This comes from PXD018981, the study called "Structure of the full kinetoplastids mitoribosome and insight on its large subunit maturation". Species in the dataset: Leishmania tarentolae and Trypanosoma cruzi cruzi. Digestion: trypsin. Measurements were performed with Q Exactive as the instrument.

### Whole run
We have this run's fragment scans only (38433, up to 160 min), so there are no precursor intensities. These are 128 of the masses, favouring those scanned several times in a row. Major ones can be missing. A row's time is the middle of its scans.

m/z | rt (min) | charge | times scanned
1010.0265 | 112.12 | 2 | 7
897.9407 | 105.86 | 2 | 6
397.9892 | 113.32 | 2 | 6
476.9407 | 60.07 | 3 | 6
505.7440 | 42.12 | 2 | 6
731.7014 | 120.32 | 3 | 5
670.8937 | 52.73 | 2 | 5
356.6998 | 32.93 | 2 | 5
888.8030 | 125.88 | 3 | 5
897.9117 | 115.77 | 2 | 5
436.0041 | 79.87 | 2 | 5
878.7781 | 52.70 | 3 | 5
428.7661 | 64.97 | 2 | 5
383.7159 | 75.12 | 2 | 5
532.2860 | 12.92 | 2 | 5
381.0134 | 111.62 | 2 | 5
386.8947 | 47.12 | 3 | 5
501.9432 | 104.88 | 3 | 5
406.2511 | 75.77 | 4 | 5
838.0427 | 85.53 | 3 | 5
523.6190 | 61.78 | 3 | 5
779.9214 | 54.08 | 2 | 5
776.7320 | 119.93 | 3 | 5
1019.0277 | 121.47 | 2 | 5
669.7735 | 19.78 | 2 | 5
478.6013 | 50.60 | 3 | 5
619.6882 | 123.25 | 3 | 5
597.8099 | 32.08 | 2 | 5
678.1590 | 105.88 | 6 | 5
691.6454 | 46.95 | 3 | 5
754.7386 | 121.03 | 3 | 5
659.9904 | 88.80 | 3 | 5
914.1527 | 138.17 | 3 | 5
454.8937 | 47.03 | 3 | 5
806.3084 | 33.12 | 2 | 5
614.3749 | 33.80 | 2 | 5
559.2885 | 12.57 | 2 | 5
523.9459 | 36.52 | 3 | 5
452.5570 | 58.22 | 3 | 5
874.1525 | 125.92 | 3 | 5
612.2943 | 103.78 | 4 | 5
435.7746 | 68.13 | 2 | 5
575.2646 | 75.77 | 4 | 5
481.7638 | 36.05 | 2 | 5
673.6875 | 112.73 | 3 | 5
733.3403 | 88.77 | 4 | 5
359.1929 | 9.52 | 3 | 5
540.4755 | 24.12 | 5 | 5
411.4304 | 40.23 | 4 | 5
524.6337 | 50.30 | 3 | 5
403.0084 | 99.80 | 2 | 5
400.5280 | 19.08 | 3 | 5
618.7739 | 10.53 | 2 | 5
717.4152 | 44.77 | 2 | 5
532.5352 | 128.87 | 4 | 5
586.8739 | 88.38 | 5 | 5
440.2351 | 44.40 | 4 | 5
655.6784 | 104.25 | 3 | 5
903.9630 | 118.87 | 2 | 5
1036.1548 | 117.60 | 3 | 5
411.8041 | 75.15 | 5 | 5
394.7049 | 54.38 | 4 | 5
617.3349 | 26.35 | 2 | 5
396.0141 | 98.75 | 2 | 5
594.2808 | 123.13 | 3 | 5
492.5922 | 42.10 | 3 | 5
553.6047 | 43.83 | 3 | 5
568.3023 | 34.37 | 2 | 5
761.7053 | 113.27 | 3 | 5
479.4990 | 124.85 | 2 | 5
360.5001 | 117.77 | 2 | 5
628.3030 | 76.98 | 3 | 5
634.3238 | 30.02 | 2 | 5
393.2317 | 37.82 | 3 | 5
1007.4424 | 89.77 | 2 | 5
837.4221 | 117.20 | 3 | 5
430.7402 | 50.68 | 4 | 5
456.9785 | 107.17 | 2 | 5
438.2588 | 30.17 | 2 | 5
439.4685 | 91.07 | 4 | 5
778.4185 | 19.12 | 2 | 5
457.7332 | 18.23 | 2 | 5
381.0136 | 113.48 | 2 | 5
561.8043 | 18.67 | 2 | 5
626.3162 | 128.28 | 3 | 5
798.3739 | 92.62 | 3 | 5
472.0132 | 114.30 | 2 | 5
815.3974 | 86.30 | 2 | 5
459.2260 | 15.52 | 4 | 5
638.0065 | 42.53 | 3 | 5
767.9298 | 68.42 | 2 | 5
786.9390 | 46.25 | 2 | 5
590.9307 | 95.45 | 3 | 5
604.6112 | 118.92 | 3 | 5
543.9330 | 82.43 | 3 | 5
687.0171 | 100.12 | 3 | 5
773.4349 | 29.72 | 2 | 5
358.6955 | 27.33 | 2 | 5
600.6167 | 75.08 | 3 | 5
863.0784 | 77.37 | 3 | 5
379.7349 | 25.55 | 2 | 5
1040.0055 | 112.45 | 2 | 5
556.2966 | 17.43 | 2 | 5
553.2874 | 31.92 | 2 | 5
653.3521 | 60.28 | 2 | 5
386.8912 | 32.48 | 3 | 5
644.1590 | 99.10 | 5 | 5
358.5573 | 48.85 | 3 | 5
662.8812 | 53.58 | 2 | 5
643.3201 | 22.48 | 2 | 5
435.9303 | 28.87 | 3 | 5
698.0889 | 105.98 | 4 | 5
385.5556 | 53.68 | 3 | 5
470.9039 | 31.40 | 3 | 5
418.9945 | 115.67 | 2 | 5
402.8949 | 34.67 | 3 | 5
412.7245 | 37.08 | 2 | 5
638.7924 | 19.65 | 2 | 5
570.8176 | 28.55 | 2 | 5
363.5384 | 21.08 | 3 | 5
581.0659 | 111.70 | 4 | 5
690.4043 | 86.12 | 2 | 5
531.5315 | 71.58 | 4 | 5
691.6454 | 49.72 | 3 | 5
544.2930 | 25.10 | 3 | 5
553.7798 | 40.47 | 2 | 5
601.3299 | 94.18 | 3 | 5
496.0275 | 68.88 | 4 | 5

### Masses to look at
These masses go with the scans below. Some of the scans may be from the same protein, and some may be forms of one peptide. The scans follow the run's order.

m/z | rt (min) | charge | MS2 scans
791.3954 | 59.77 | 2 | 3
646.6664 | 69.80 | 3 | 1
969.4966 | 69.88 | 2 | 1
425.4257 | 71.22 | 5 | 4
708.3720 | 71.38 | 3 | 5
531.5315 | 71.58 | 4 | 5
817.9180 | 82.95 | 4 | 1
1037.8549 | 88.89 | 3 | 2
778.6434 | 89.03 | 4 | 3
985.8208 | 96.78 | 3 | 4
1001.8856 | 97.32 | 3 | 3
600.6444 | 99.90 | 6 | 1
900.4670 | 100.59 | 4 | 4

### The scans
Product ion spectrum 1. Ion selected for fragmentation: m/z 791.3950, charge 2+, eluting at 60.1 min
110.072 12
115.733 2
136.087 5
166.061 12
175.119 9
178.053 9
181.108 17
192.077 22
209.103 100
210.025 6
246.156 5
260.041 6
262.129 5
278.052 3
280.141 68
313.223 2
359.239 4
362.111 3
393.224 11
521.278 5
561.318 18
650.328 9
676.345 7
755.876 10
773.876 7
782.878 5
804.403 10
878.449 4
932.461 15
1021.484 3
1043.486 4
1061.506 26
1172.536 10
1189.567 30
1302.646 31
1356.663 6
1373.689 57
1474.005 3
Identified fragments: 175.119 [y1]; 246.156 [y2]; 359.239 [y3]; 561.318 [y5]; 676.345 [y6]; 804.403 [y7]; 932.461 [y8]; 1061.506 [y9]; 1189.567 [y10]; 1302.646 [y11]; 1373.689 [y12]; 755.876 [y13++]; 209.103 [b2]; 280.141 [b3]; 393.224 [b4]; 521.278 [b5]; 650.328 [b6]; 1043.486 [y9-H2O]; 1172.536 [y10-NH3]; 1356.663 [y12-NH3]; 262.129 [b3-H2O]; 181.108 [a2]; 782.878 [p-NH3++]; 110.072 [immonium H]
Proposed peptide: AHALQEQQDAMIAR (99%)
From: Uncharacterized protein (ECC02_001355, A0A7J6YFR7, Trypanosoma cruzi)

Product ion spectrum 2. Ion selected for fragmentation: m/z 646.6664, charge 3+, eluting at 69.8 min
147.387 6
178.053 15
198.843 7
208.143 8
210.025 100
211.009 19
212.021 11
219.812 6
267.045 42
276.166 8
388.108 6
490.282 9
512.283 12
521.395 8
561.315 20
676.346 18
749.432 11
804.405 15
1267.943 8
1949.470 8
Against scan 1, this peptide measures about 356.20 Da heavier. The peaks in common include scan 1's y5, y6 and y7. Moved by the same mass: that scan's b4 to 749.432 (b7 here).
Identified fragments: 490.282 [y4]; 561.315 [y5]; 676.346 [y6]; 804.405 [y7]; 749.432 [b7]
Proposed peptide: LDKAHALQEQQDAMIAR (90%)
From: Uncharacterized protein (ECC02_001355, A0A7J6YFR7, Trypanosoma cruzi)

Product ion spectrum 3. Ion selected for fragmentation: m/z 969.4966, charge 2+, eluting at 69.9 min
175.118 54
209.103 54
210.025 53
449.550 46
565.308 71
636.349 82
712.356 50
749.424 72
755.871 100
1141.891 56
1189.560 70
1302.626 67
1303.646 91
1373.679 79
Compared with scan 1, this peptide measures about 356.20 Da heavier. The peaks in common include that scan's y1, y10, y12 and y13++. Moved by the same mass: that scan's b2 to 565.308 (b5 here), b3 to 636.349 (b6 here), b4 to 749.424 (b7 here).
Identified fragments: 175.118 [y1]; 1189.560 [y10]; 1373.679 [y12]; 755.871 [y13++]; 565.308 [b5]; 636.349 [b6]; 749.424 [b7]; 209.103 [int AH]
Proposed peptide: LDKAHALQEQQDAMIAR (90%)
From: Uncharacterized protein (ECC02_001355, A0A7J6YFR7, Trypanosoma cruzi)

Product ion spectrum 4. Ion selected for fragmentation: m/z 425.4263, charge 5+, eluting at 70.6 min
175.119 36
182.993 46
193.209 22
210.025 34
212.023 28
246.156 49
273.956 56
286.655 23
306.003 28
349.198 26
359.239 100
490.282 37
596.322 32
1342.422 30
Against scan 1, the neutral mass is about 541.32 Da heavier. Recurring here: that scan's y1, y2 and y3.
Identified fragments: 175.119 [y1]; 246.156 [y2]; 359.239 [y3]; 490.282 [y4]; 596.322 [b11++]
Proposed peptide: GKLDKAHALQEQQDAMIAR (90%)
From: Uncharacterized protein (ECC02_001355, A0A7J6YFR7, Trypanosoma cruzi)

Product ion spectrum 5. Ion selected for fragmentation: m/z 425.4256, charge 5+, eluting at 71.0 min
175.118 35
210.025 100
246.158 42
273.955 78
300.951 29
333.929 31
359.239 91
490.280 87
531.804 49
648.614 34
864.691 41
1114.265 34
The same precursor as scan 4 and at about the same time. The peaks in common include scan 4's y1, y2, y3 and y4.
Identified fragments: 175.118 [y1]; 246.158 [y2]; 359.239 [y3]; 490.280 [y4]; 531.804 [b10++]
Proposed peptide: GKLDKAHALQEQQDAMIAR (90%)
From: Uncharacterized protein (ECC02_001355, A0A7J6YFR7, Trypanosoma cruzi)

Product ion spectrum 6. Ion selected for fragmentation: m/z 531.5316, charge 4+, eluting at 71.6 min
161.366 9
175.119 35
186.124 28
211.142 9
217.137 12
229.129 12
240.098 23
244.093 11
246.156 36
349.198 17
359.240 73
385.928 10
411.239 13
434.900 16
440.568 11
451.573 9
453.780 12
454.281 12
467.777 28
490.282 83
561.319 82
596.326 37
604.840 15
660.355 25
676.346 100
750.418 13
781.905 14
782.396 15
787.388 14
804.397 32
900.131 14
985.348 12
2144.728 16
The same neutral mass as scan 4, at another charge. Shared peaks include scan 4's b11++, y1, y2, y3 and y4.
Identified fragments: 175.119 [y1]; 246.156 [y2]; 359.240 [y3]; 490.282 [y4]; 561.319 [y5]; 676.346 [y6]; 804.397 [y7]; 186.124 [b2]; 750.418 [b7]; 411.239 [b8++]; 467.777 [b9++]; 596.326 [b11++]; 660.355 [b12++]; 440.568 [b12+++]; 781.905 [b14++]; 229.129 [y2-NH3]; 787.388 [y7-NH3]; 782.396 [y14-H2O++]; 244.093 [int QD]
Proposed peptide: GKLDKAHALQEQQDAMIAR (99%)
From: Uncharacterized protein (ECC02_001355, A0A7J6YFR7, Trypanosoma cruzi)

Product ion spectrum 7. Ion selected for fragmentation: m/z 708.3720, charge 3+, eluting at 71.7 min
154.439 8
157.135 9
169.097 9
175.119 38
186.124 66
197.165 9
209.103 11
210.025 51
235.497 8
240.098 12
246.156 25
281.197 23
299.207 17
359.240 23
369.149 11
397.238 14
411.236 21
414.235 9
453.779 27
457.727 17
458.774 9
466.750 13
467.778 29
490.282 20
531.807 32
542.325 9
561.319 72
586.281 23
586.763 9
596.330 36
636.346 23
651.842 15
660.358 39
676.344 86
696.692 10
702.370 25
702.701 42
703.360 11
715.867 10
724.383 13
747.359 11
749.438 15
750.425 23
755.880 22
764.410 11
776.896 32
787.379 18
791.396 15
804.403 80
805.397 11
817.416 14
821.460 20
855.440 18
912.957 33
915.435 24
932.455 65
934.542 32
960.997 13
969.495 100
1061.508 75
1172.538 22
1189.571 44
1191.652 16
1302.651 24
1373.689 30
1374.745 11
The same neutral mass as scan 4, in a different charge state. Shared peaks include that scan's b11++, y1, y2, y3 and y4.
Identified fragments: 175.119 [y1]; 246.156 [y2]; 359.240 [y3]; 490.282 [y4]; 561.319 [y5]; 676.344 [y6]; 804.403 [y7]; 932.455 [y8]; 1061.508 [y9]; 1189.571 [y10]; 1302.651 [y11]; 1373.689 [y12]; 755.880 [y13++]; 791.396 [y14++]; 855.440 [y15++]; 912.957 [y16++]; 969.495 [y17++]; 186.124 [b2]; 299.207 [b3]; 414.235 [b4]; 542.325 [b5]; 750.425 [b7]; 821.460 [b8]; 411.236 [b8++]; 934.542 [b9]; 467.778 [b9++]; 531.807 [b10++]; 1191.652 [b11]; 596.330 [b11++]; 660.358 [b12++]; 724.383 [b13++]; 817.416 [b15++]; 787.379 [y7-NH3]; 915.435 [y8-NH3]; 457.727 [y8-H2O++]; 1172.538 [y10-NH3]; 586.281 [y10-H2O++]; 747.359 [y13-NH3++]; 960.997 [y17-NH3++]; 169.097 [b2-NH3]; 281.197 [b3-H2O]; 458.774 [b9-H2O++]; 651.842 [b12-NH3++]; 715.867 [b13-NH3++]; 702.370 [p-H2O+++]; 702.701 [p-NH3+++]; 209.103 [int AH]
Proposed peptide: GKLDKAHALQEQQDAMIAR (99%)
From: Uncharacterized protein (ECC02_001355, A0A7J6YFR7, Trypanosoma cruzi)

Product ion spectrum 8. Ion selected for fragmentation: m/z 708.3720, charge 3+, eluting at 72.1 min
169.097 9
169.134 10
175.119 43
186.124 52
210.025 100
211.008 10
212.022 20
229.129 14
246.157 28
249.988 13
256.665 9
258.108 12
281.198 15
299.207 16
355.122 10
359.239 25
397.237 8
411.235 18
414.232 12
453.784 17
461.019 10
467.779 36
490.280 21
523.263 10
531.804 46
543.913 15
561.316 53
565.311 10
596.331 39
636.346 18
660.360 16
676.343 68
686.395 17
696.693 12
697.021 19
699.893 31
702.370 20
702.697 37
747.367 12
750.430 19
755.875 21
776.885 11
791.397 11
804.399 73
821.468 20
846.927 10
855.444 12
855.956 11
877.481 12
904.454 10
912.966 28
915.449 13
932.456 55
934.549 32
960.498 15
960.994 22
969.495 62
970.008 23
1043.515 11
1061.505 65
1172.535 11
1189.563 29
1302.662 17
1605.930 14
The same precursor as scan 7 and at about the same time. Shared peaks include that scan's y9, y10, y11, y13++, y14++, y15++, y16++ and y17++.
Identified fragments: 175.119 [y1]; 246.157 [y2]; 359.239 [y3]; 490.280 [y4]; 561.316 [y5]; 676.343 [y6]; 804.399 [y7]; 932.456 [y8]; 1061.505 [y9]; 1189.563 [y10]; 1302.662 [y11]; 755.875 [y13++]; 791.397 [y14++]; 855.444 [y15++]; 912.966 [y16++]; 969.495 [y17++]; 186.124 [b2]; 299.207 [b3]; 414.232 [b4]; 750.430 [b7]; 821.468 [b8]; 411.235 [b8++]; 934.549 [b9]; 467.779 [b9++]; 531.804 [b10++]; 596.331 [b11++]; 660.360 [b12++]; 229.129 [y2-NH3]; 915.449 [y8-NH3]; 1172.535 [y10-NH3]; 747.367 [y13-NH3++]; 846.927 [y15-NH3++]; 904.454 [y16-NH3++]; 960.498 [y17-H2O++]; 960.994 [y17-NH3++]; 169.097 [b2-NH3]; 281.198 [b3-H2O]; 702.370 [p-H2O+++]; 702.697 [p-NH3+++]; 258.108 [int QE]
Proposed peptide: GKLDKAHALQEQQDAMIAR (99%)
From: Uncharacterized protein (ECC02_001355, A0A7J6YFR7, Trypanosoma cruzi)

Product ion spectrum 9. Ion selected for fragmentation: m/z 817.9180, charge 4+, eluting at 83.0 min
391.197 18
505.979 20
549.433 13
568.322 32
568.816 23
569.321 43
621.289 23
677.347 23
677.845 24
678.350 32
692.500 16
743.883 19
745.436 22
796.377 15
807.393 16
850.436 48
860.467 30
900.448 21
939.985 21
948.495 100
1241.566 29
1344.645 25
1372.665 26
Identified fragments: 743.883 [y14++]; 850.436 [y17++]; 948.495 [y19++]; 900.448 [b8]; 1372.665 [b14]; 939.985 [y19-NH3++]; 1241.566 [b13-H2O]; 621.289 [b13-H2O++]; 677.845 [b14-H2O++]; 678.350 [b14-H2O++ isotope]
Proposed peptide: RPTLSETDGGSASIPVGGVAASPADTSAPMRRR isolated at M+1 (60%)
From: Uncharacterized protein (ECC02_001355, A0A7J6YFR7, Trypanosoma cruzi), if the peptide is right

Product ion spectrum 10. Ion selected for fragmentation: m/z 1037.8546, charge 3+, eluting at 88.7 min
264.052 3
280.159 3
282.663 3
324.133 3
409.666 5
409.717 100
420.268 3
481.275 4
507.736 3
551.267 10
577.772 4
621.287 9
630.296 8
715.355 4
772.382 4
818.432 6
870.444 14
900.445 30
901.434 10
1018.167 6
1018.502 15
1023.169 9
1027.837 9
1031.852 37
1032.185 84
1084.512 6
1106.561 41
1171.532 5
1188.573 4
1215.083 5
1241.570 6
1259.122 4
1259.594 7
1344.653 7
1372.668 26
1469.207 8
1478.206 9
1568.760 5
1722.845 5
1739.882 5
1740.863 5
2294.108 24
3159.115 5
Identified fragments: 280.159 [y4++]; 818.432 [y7]; 409.717 [y7++]; 1188.573 [y11]; 715.355 [y14++]; 772.382 [y16++]; 1739.882 [y18]; 870.444 [y18++]; 1106.561 [y24++]; 1478.206 [y31++]; 900.445 [b8]; 507.736 [b10++]; 551.267 [b11++]; 1259.594 [b13]; 630.296 [b13++]; 1372.668 [b14]; 1568.760 [b16]; 2294.108 [b25]; 1469.207 [b31++]; 1171.532 [y11-NH3]; 1722.845 [y18-NH3]; 1084.512 [b11-NH3]; 577.772 [b12-H2O++]; 1241.570 [b13-H2O]; 621.287 [b13-H2O++]; 1031.852 [p-H2O+++]; 1032.185 [p-NH3+++]; 481.275 [int PVGGVA]
Proposed peptide: RPTLSETDGGSASIPVGGVAASPADTSAPMRR (90%)
From: Uncharacterized protein (ECC02_001355, A0A7J6YFR7, Trypanosoma cruzi)

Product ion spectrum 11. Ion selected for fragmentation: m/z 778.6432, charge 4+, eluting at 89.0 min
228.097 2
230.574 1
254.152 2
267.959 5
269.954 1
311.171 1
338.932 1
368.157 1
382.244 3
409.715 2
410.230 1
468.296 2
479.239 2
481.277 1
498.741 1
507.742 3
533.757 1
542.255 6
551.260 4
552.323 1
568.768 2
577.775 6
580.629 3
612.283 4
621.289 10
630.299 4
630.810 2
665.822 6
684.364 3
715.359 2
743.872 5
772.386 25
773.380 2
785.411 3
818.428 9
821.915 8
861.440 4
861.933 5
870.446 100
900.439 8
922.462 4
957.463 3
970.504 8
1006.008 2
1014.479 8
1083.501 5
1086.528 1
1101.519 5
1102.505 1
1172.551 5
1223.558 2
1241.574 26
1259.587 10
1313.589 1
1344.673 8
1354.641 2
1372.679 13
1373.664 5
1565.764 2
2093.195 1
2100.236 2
The same neutral mass as scan 10, in a different charge state and at about the same time. The peaks in common include scan 10's b13, b13++, b14, y7, y7++, y14++, y16++ and y18++.
Identified fragments: 818.428 [y7]; 409.715 [y7++]; 665.822 [y13++]; 715.359 [y14++]; 743.872 [y15++]; 772.386 [y16++]; 821.915 [y17++]; 870.446 [y18++]; 580.629 [y18+++]; 970.504 [y20++]; 468.296 [b4]; 684.364 [b6]; 785.411 [b7]; 900.439 [b8]; 957.463 [b9]; 479.239 [b9++]; 1014.479 [b10]; 507.742 [b10++]; 1101.519 [b11]; 551.260 [b11++]; 1172.551 [b12]; 1259.587 [b13]; 630.299 [b13++]; 1372.679 [b14]; 1006.008 [b22++]; 861.440 [y18-H2O++]; 861.933 [y18-NH3++]; 498.741 [b10-H2O++]; 1083.501 [b11-H2O]; 542.255 [b11-H2O++]; 577.775 [b12-H2O++]; 1241.574 [b13-H2O]; 621.289 [b13-H2O++]; 1354.641 [b14-H2O]; 1344.673 [a14]; 311.171 [int PVGG]; 481.277 [int PVGGVA]
Proposed peptide: RPTLSETDGGSASIPVGGVAASPADTSAPMRR (99%)
From: Uncharacterized protein (ECC02_001355, A0A7J6YFR7, Trypanosoma cruzi)

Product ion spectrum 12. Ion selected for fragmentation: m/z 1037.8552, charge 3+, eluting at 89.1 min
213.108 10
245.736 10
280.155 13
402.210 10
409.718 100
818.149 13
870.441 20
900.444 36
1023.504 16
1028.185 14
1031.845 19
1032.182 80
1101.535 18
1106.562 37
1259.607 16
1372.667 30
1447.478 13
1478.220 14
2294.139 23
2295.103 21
The same neutral mass as scan 11, in a different charge state and at about the same time. Recurring here: that scan's b8, b11, b13, b14, y7++ and y18++.
Identified fragments: 409.718 [y7++]; 870.441 [y18++]; 1106.562 [y24++]; 1478.220 [y31++]; 900.444 [b8]; 1101.535 [b11]; 1259.607 [b13]; 1372.667 [b14]; 2294.139 [b25]; 1031.845 [p-H2O+++]; 1032.182 [p-NH3+++]
Proposed peptide: RPTLSETDGGSASIPVGGVAASPADTSAPMRR (60%)
From: Uncharacterized protein (ECC02_001355, A0A7J6YFR7, Trypanosoma cruzi), if the peptide is right

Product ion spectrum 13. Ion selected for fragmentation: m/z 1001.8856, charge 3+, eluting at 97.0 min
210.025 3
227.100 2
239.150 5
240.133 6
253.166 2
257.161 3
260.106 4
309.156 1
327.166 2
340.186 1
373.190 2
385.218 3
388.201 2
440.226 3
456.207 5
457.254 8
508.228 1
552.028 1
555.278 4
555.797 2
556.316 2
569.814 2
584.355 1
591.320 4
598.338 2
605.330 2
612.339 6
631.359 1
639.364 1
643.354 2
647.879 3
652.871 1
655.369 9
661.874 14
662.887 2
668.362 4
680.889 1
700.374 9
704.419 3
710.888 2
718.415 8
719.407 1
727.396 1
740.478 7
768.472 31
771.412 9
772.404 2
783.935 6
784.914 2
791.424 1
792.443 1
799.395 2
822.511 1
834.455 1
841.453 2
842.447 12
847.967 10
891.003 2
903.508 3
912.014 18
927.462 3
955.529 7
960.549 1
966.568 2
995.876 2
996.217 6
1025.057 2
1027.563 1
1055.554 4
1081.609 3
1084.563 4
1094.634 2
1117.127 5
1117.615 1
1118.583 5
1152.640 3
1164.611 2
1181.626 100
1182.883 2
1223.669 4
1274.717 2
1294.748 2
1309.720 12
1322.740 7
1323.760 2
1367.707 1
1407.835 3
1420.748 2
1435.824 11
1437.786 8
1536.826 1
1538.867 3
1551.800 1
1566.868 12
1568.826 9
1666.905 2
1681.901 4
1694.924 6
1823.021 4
Identified fragments: 457.254 [y4]; 556.316 [y5]; 643.354 [y6]; 700.374 [y7]; 771.412 [y8]; 842.447 [y9]; 955.529 [y10]; 1084.563 [y11]; 1181.626 [y12]; 591.320 [y12++]; 1309.720 [y13]; 655.369 [y13++]; 1437.786 [y14]; 719.407 [y14++]; 1568.826 [y15]; 784.914 [y15++]; 1681.901 [y16]; 841.453 [y16++]; 891.003 [y17++]; 1118.583 [y21++]; 1367.707 [y26++]; 385.218 [b3]; 257.161 [b4++]; 584.355 [b5]; 768.472 [b7]; 966.568 [b9]; 1094.634 [b10]; 1223.669 [b11]; 612.339 [b11++]; 1322.740 [b12]; 661.874 [b12++]; 1435.824 [b13]; 718.415 [b13++]; 1566.868 [b14]; 783.935 [b14++]; 1694.924 [b15]; 847.967 [b15++]; 1823.021 [b16]; 912.014 [b16++]; 960.549 [b17++]; 1025.057 [b18++]; 1081.609 [b19++]; 1117.127 [b20++]; 1152.640 [b21++]; 440.226 [y4-NH3]; 1164.611 [y12-NH3]; 1420.748 [y14-NH3]; 710.888 [y14-NH3++]; 1551.800 [y15-NH3]; 253.166 [b2-NH3]; 652.871 [b12-H2O++]; 903.508 [b16-NH3++]; 740.478 [a7]; 1294.748 [a12]; 1407.835 [a13]; 1538.867 [a14]; 995.876 [p-H2O+++]; 996.217 [p-NH3+++]; 260.106 [int MQ]; 309.156 [int PTQ-H2O]; 327.166 [int PTQ]; 340.186 [int PEL]; 373.190 [int LMQ]; 388.201 [int MQK]; 456.207 [int PTQE]; 555.278 [int PTQEV]; 668.362 [int PTQEVL]
Proposed peptide: IRDKAAIPTQEVLMQKPELAAGSVPNAR (99%)
From: Uncharacterized protein (ECC02_001355, A0A7J6YFR7, Trypanosoma cruzi)

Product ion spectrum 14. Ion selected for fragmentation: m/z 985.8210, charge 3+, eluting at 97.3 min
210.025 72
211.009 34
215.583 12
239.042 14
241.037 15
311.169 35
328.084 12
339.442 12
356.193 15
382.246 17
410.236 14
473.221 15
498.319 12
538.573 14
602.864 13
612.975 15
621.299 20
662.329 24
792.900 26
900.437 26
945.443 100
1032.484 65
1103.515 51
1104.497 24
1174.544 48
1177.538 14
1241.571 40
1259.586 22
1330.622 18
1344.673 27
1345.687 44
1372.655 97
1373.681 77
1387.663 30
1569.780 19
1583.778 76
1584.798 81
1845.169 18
Against scan 10, the neutral mass is about 156.10 Da lighter. Recurring here: that scan's b8, b13 and b14. Shifted by that mass: that scan's y7 to 662.329 (y6 here), y11 to 1032.484 (y10 here), y18 to 1583.778 (y17 here).
Identified fragments: 662.329 [y6]; 945.443 [y9]; 473.221 [y9++]; 1032.484 [y10]; 1103.515 [y11]; 1174.544 [y12]; 1330.622 [y14]; 1387.663 [y15]; 1583.778 [y17]; 900.437 [b8]; 1259.586 [b13]; 1372.655 [b14]; 1241.571 [b13-H2O]; 621.299 [b13-H2O++]; 1344.673 [a14]; 311.169 [int PVGG]; 410.236 [int PVGGV]; 1345.687 [a14 isotope]
Proposed peptide: RPTLSETDGGSASIPVGGVAASPADTSAPMR (90%)
From: Uncharacterized protein (ECC02_001355, A0A7J6YFR7, Trypanosoma cruzi)

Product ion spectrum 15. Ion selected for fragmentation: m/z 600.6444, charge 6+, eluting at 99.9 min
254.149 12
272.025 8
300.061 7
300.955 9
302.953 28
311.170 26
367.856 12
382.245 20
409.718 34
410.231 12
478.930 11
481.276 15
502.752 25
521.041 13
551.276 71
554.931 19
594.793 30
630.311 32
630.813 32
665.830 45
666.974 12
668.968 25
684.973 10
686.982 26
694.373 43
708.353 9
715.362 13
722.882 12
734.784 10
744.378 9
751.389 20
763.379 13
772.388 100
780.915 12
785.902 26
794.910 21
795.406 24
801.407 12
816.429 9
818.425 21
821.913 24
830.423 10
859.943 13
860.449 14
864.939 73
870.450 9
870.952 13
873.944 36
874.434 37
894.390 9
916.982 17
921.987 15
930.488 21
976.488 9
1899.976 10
Against scan 11, the neutral mass is about 487.28 Da heavier. The peaks in common include scan 11's y7, y7++, y13++, y14++, y16++, y17++ and y18++. Shifted by that mass, divided by the ion's charge: scan 11's b9++ to 722.882 (b13++ here), b10++ to 751.389 (b14++ here), b11++ to 794.910 (b15++ here), b13++ to 873.944 (b17++ here).
Identified fragments: 818.425 [y7]; 409.718 [y7++]; 502.752 [y9++]; 551.276 [y10++]; 367.856 [y10+++]; 594.793 [y11++]; 630.311 [y12++]; 665.830 [y13++]; 715.362 [y14++]; 772.388 [y16++]; 821.913 [y17++]; 870.450 [y18++]; 694.373 [b12++]; 722.882 [b13++]; 751.389 [b14++]; 794.910 [b15++]; 830.423 [b16++]; 873.944 [b17++]; 930.488 [b18++]; 801.407 [y7-NH3]; 763.379 [y16-H2O++]; 785.902 [b15-H2O++]; 864.939 [b17-H2O++]; 921.987 [b18-NH3++]; 254.149 [int PVG]; 311.170 [int PVGG]; 481.276 [int PVGGVA]; 630.813 [y12++ isotope]; 795.406 [b15++ isotope]; 870.952 [y18++ isotope]
Proposed peptide: AIFRRPTLSETDGGSASIPVGGVAASPADTSAPMRR (90%)
From: Uncharacterized protein (ECC02_001355, A0A7J6YFR7, Trypanosoma cruzi)

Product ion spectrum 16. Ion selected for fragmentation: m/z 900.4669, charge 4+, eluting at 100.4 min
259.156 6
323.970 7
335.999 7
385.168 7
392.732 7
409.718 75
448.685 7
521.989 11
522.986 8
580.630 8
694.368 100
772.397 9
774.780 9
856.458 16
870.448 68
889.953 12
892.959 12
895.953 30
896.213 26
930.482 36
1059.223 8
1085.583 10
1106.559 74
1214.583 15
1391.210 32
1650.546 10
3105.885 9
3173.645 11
The same neutral mass as scan 15, at another charge. Recurring here: that scan's b12++, b18++, y7++ and y18++.
Identified fragments: 409.718 [y7++]; 870.448 [y18++]; 580.630 [y18+++]; 1106.559 [y24++]; 1214.583 [y26++]; 694.368 [b12++]; 930.482 [b18++]; 1391.210 [b29++]; 895.953 [p-H2O++++]; 896.213 [p-NH3++++]; 385.168 [int PADT]
Proposed peptide: AIFRRPTLSETDGGSASIPVGGVAASPADTSAPMRR (60%)
From: Uncharacterized protein (ECC02_001355, A0A7J6YFR7, Trypanosoma cruzi), if the peptide is right

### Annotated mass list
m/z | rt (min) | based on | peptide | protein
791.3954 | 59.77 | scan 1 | AHALQEQQDAMIAR | Uncharacterized protein (A0A7J6YFR7)
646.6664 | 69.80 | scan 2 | LDKAHALQEQQDAMIAR | Uncharacterized protein (A0A7J6YFR7)
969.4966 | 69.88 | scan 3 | LDKAHALQEQQDAMIAR | Uncharacterized protein (A0A7J6YFR7)
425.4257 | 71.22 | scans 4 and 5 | GKLDKAHALQEQQDAMIAR | Uncharacterized protein (A0A7J6YFR7)
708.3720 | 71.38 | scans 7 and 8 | GKLDKAHALQEQQDAMIAR | Uncharacterized protein (A0A7J6YFR7)
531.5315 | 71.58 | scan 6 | GKLDKAHALQEQQDAMIAR | Uncharacterized protein (A0A7J6YFR7)
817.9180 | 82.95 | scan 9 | RPTLSETDGGSASIPVGGVAASPADTSAPMRRR isolated at M+1 (uncertain) | Uncharacterized protein (A0A7J6YFR7), if the peptide is right
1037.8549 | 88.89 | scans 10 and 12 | RPTLSETDGGSASIPVGGVAASPADTSAPMRR | Uncharacterized protein (A0A7J6YFR7)
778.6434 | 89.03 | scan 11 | RPTLSETDGGSASIPVGGVAASPADTSAPMRR | Uncharacterized protein (A0A7J6YFR7)
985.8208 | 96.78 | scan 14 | RPTLSETDGGSASIPVGGVAASPADTSAPMR | Uncharacterized protein (A0A7J6YFR7)
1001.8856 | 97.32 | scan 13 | IRDKAAIPTQEVLMQKPELAAGSVPNAR | Uncharacterized protein (A0A7J6YFR7)
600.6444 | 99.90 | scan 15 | AIFRRPTLSETDGGSASIPVGGVAASPADTSAPMRR | Uncharacterized protein (A0A7J6YFR7)
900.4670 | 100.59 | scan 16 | AIFRRPTLSETDGGSASIPVGGVAASPADTSAPMRR (uncertain) | Uncharacterized protein (A0A7J6YFR7), if the peptide is right

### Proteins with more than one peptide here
- Scans 1, 2, 3, 4, 5, 6, 7, 8, 10, 11, 13, 14 and 15: 7 peptides of Uncharacterized protein (ECC02_001355, A0A7J6YFR7, Trypanosoma cruzi). These scans cover residues 300-335, 339-357 and 385-412 of its 442 residues. Scans 9, 12 and 16 may belong here too.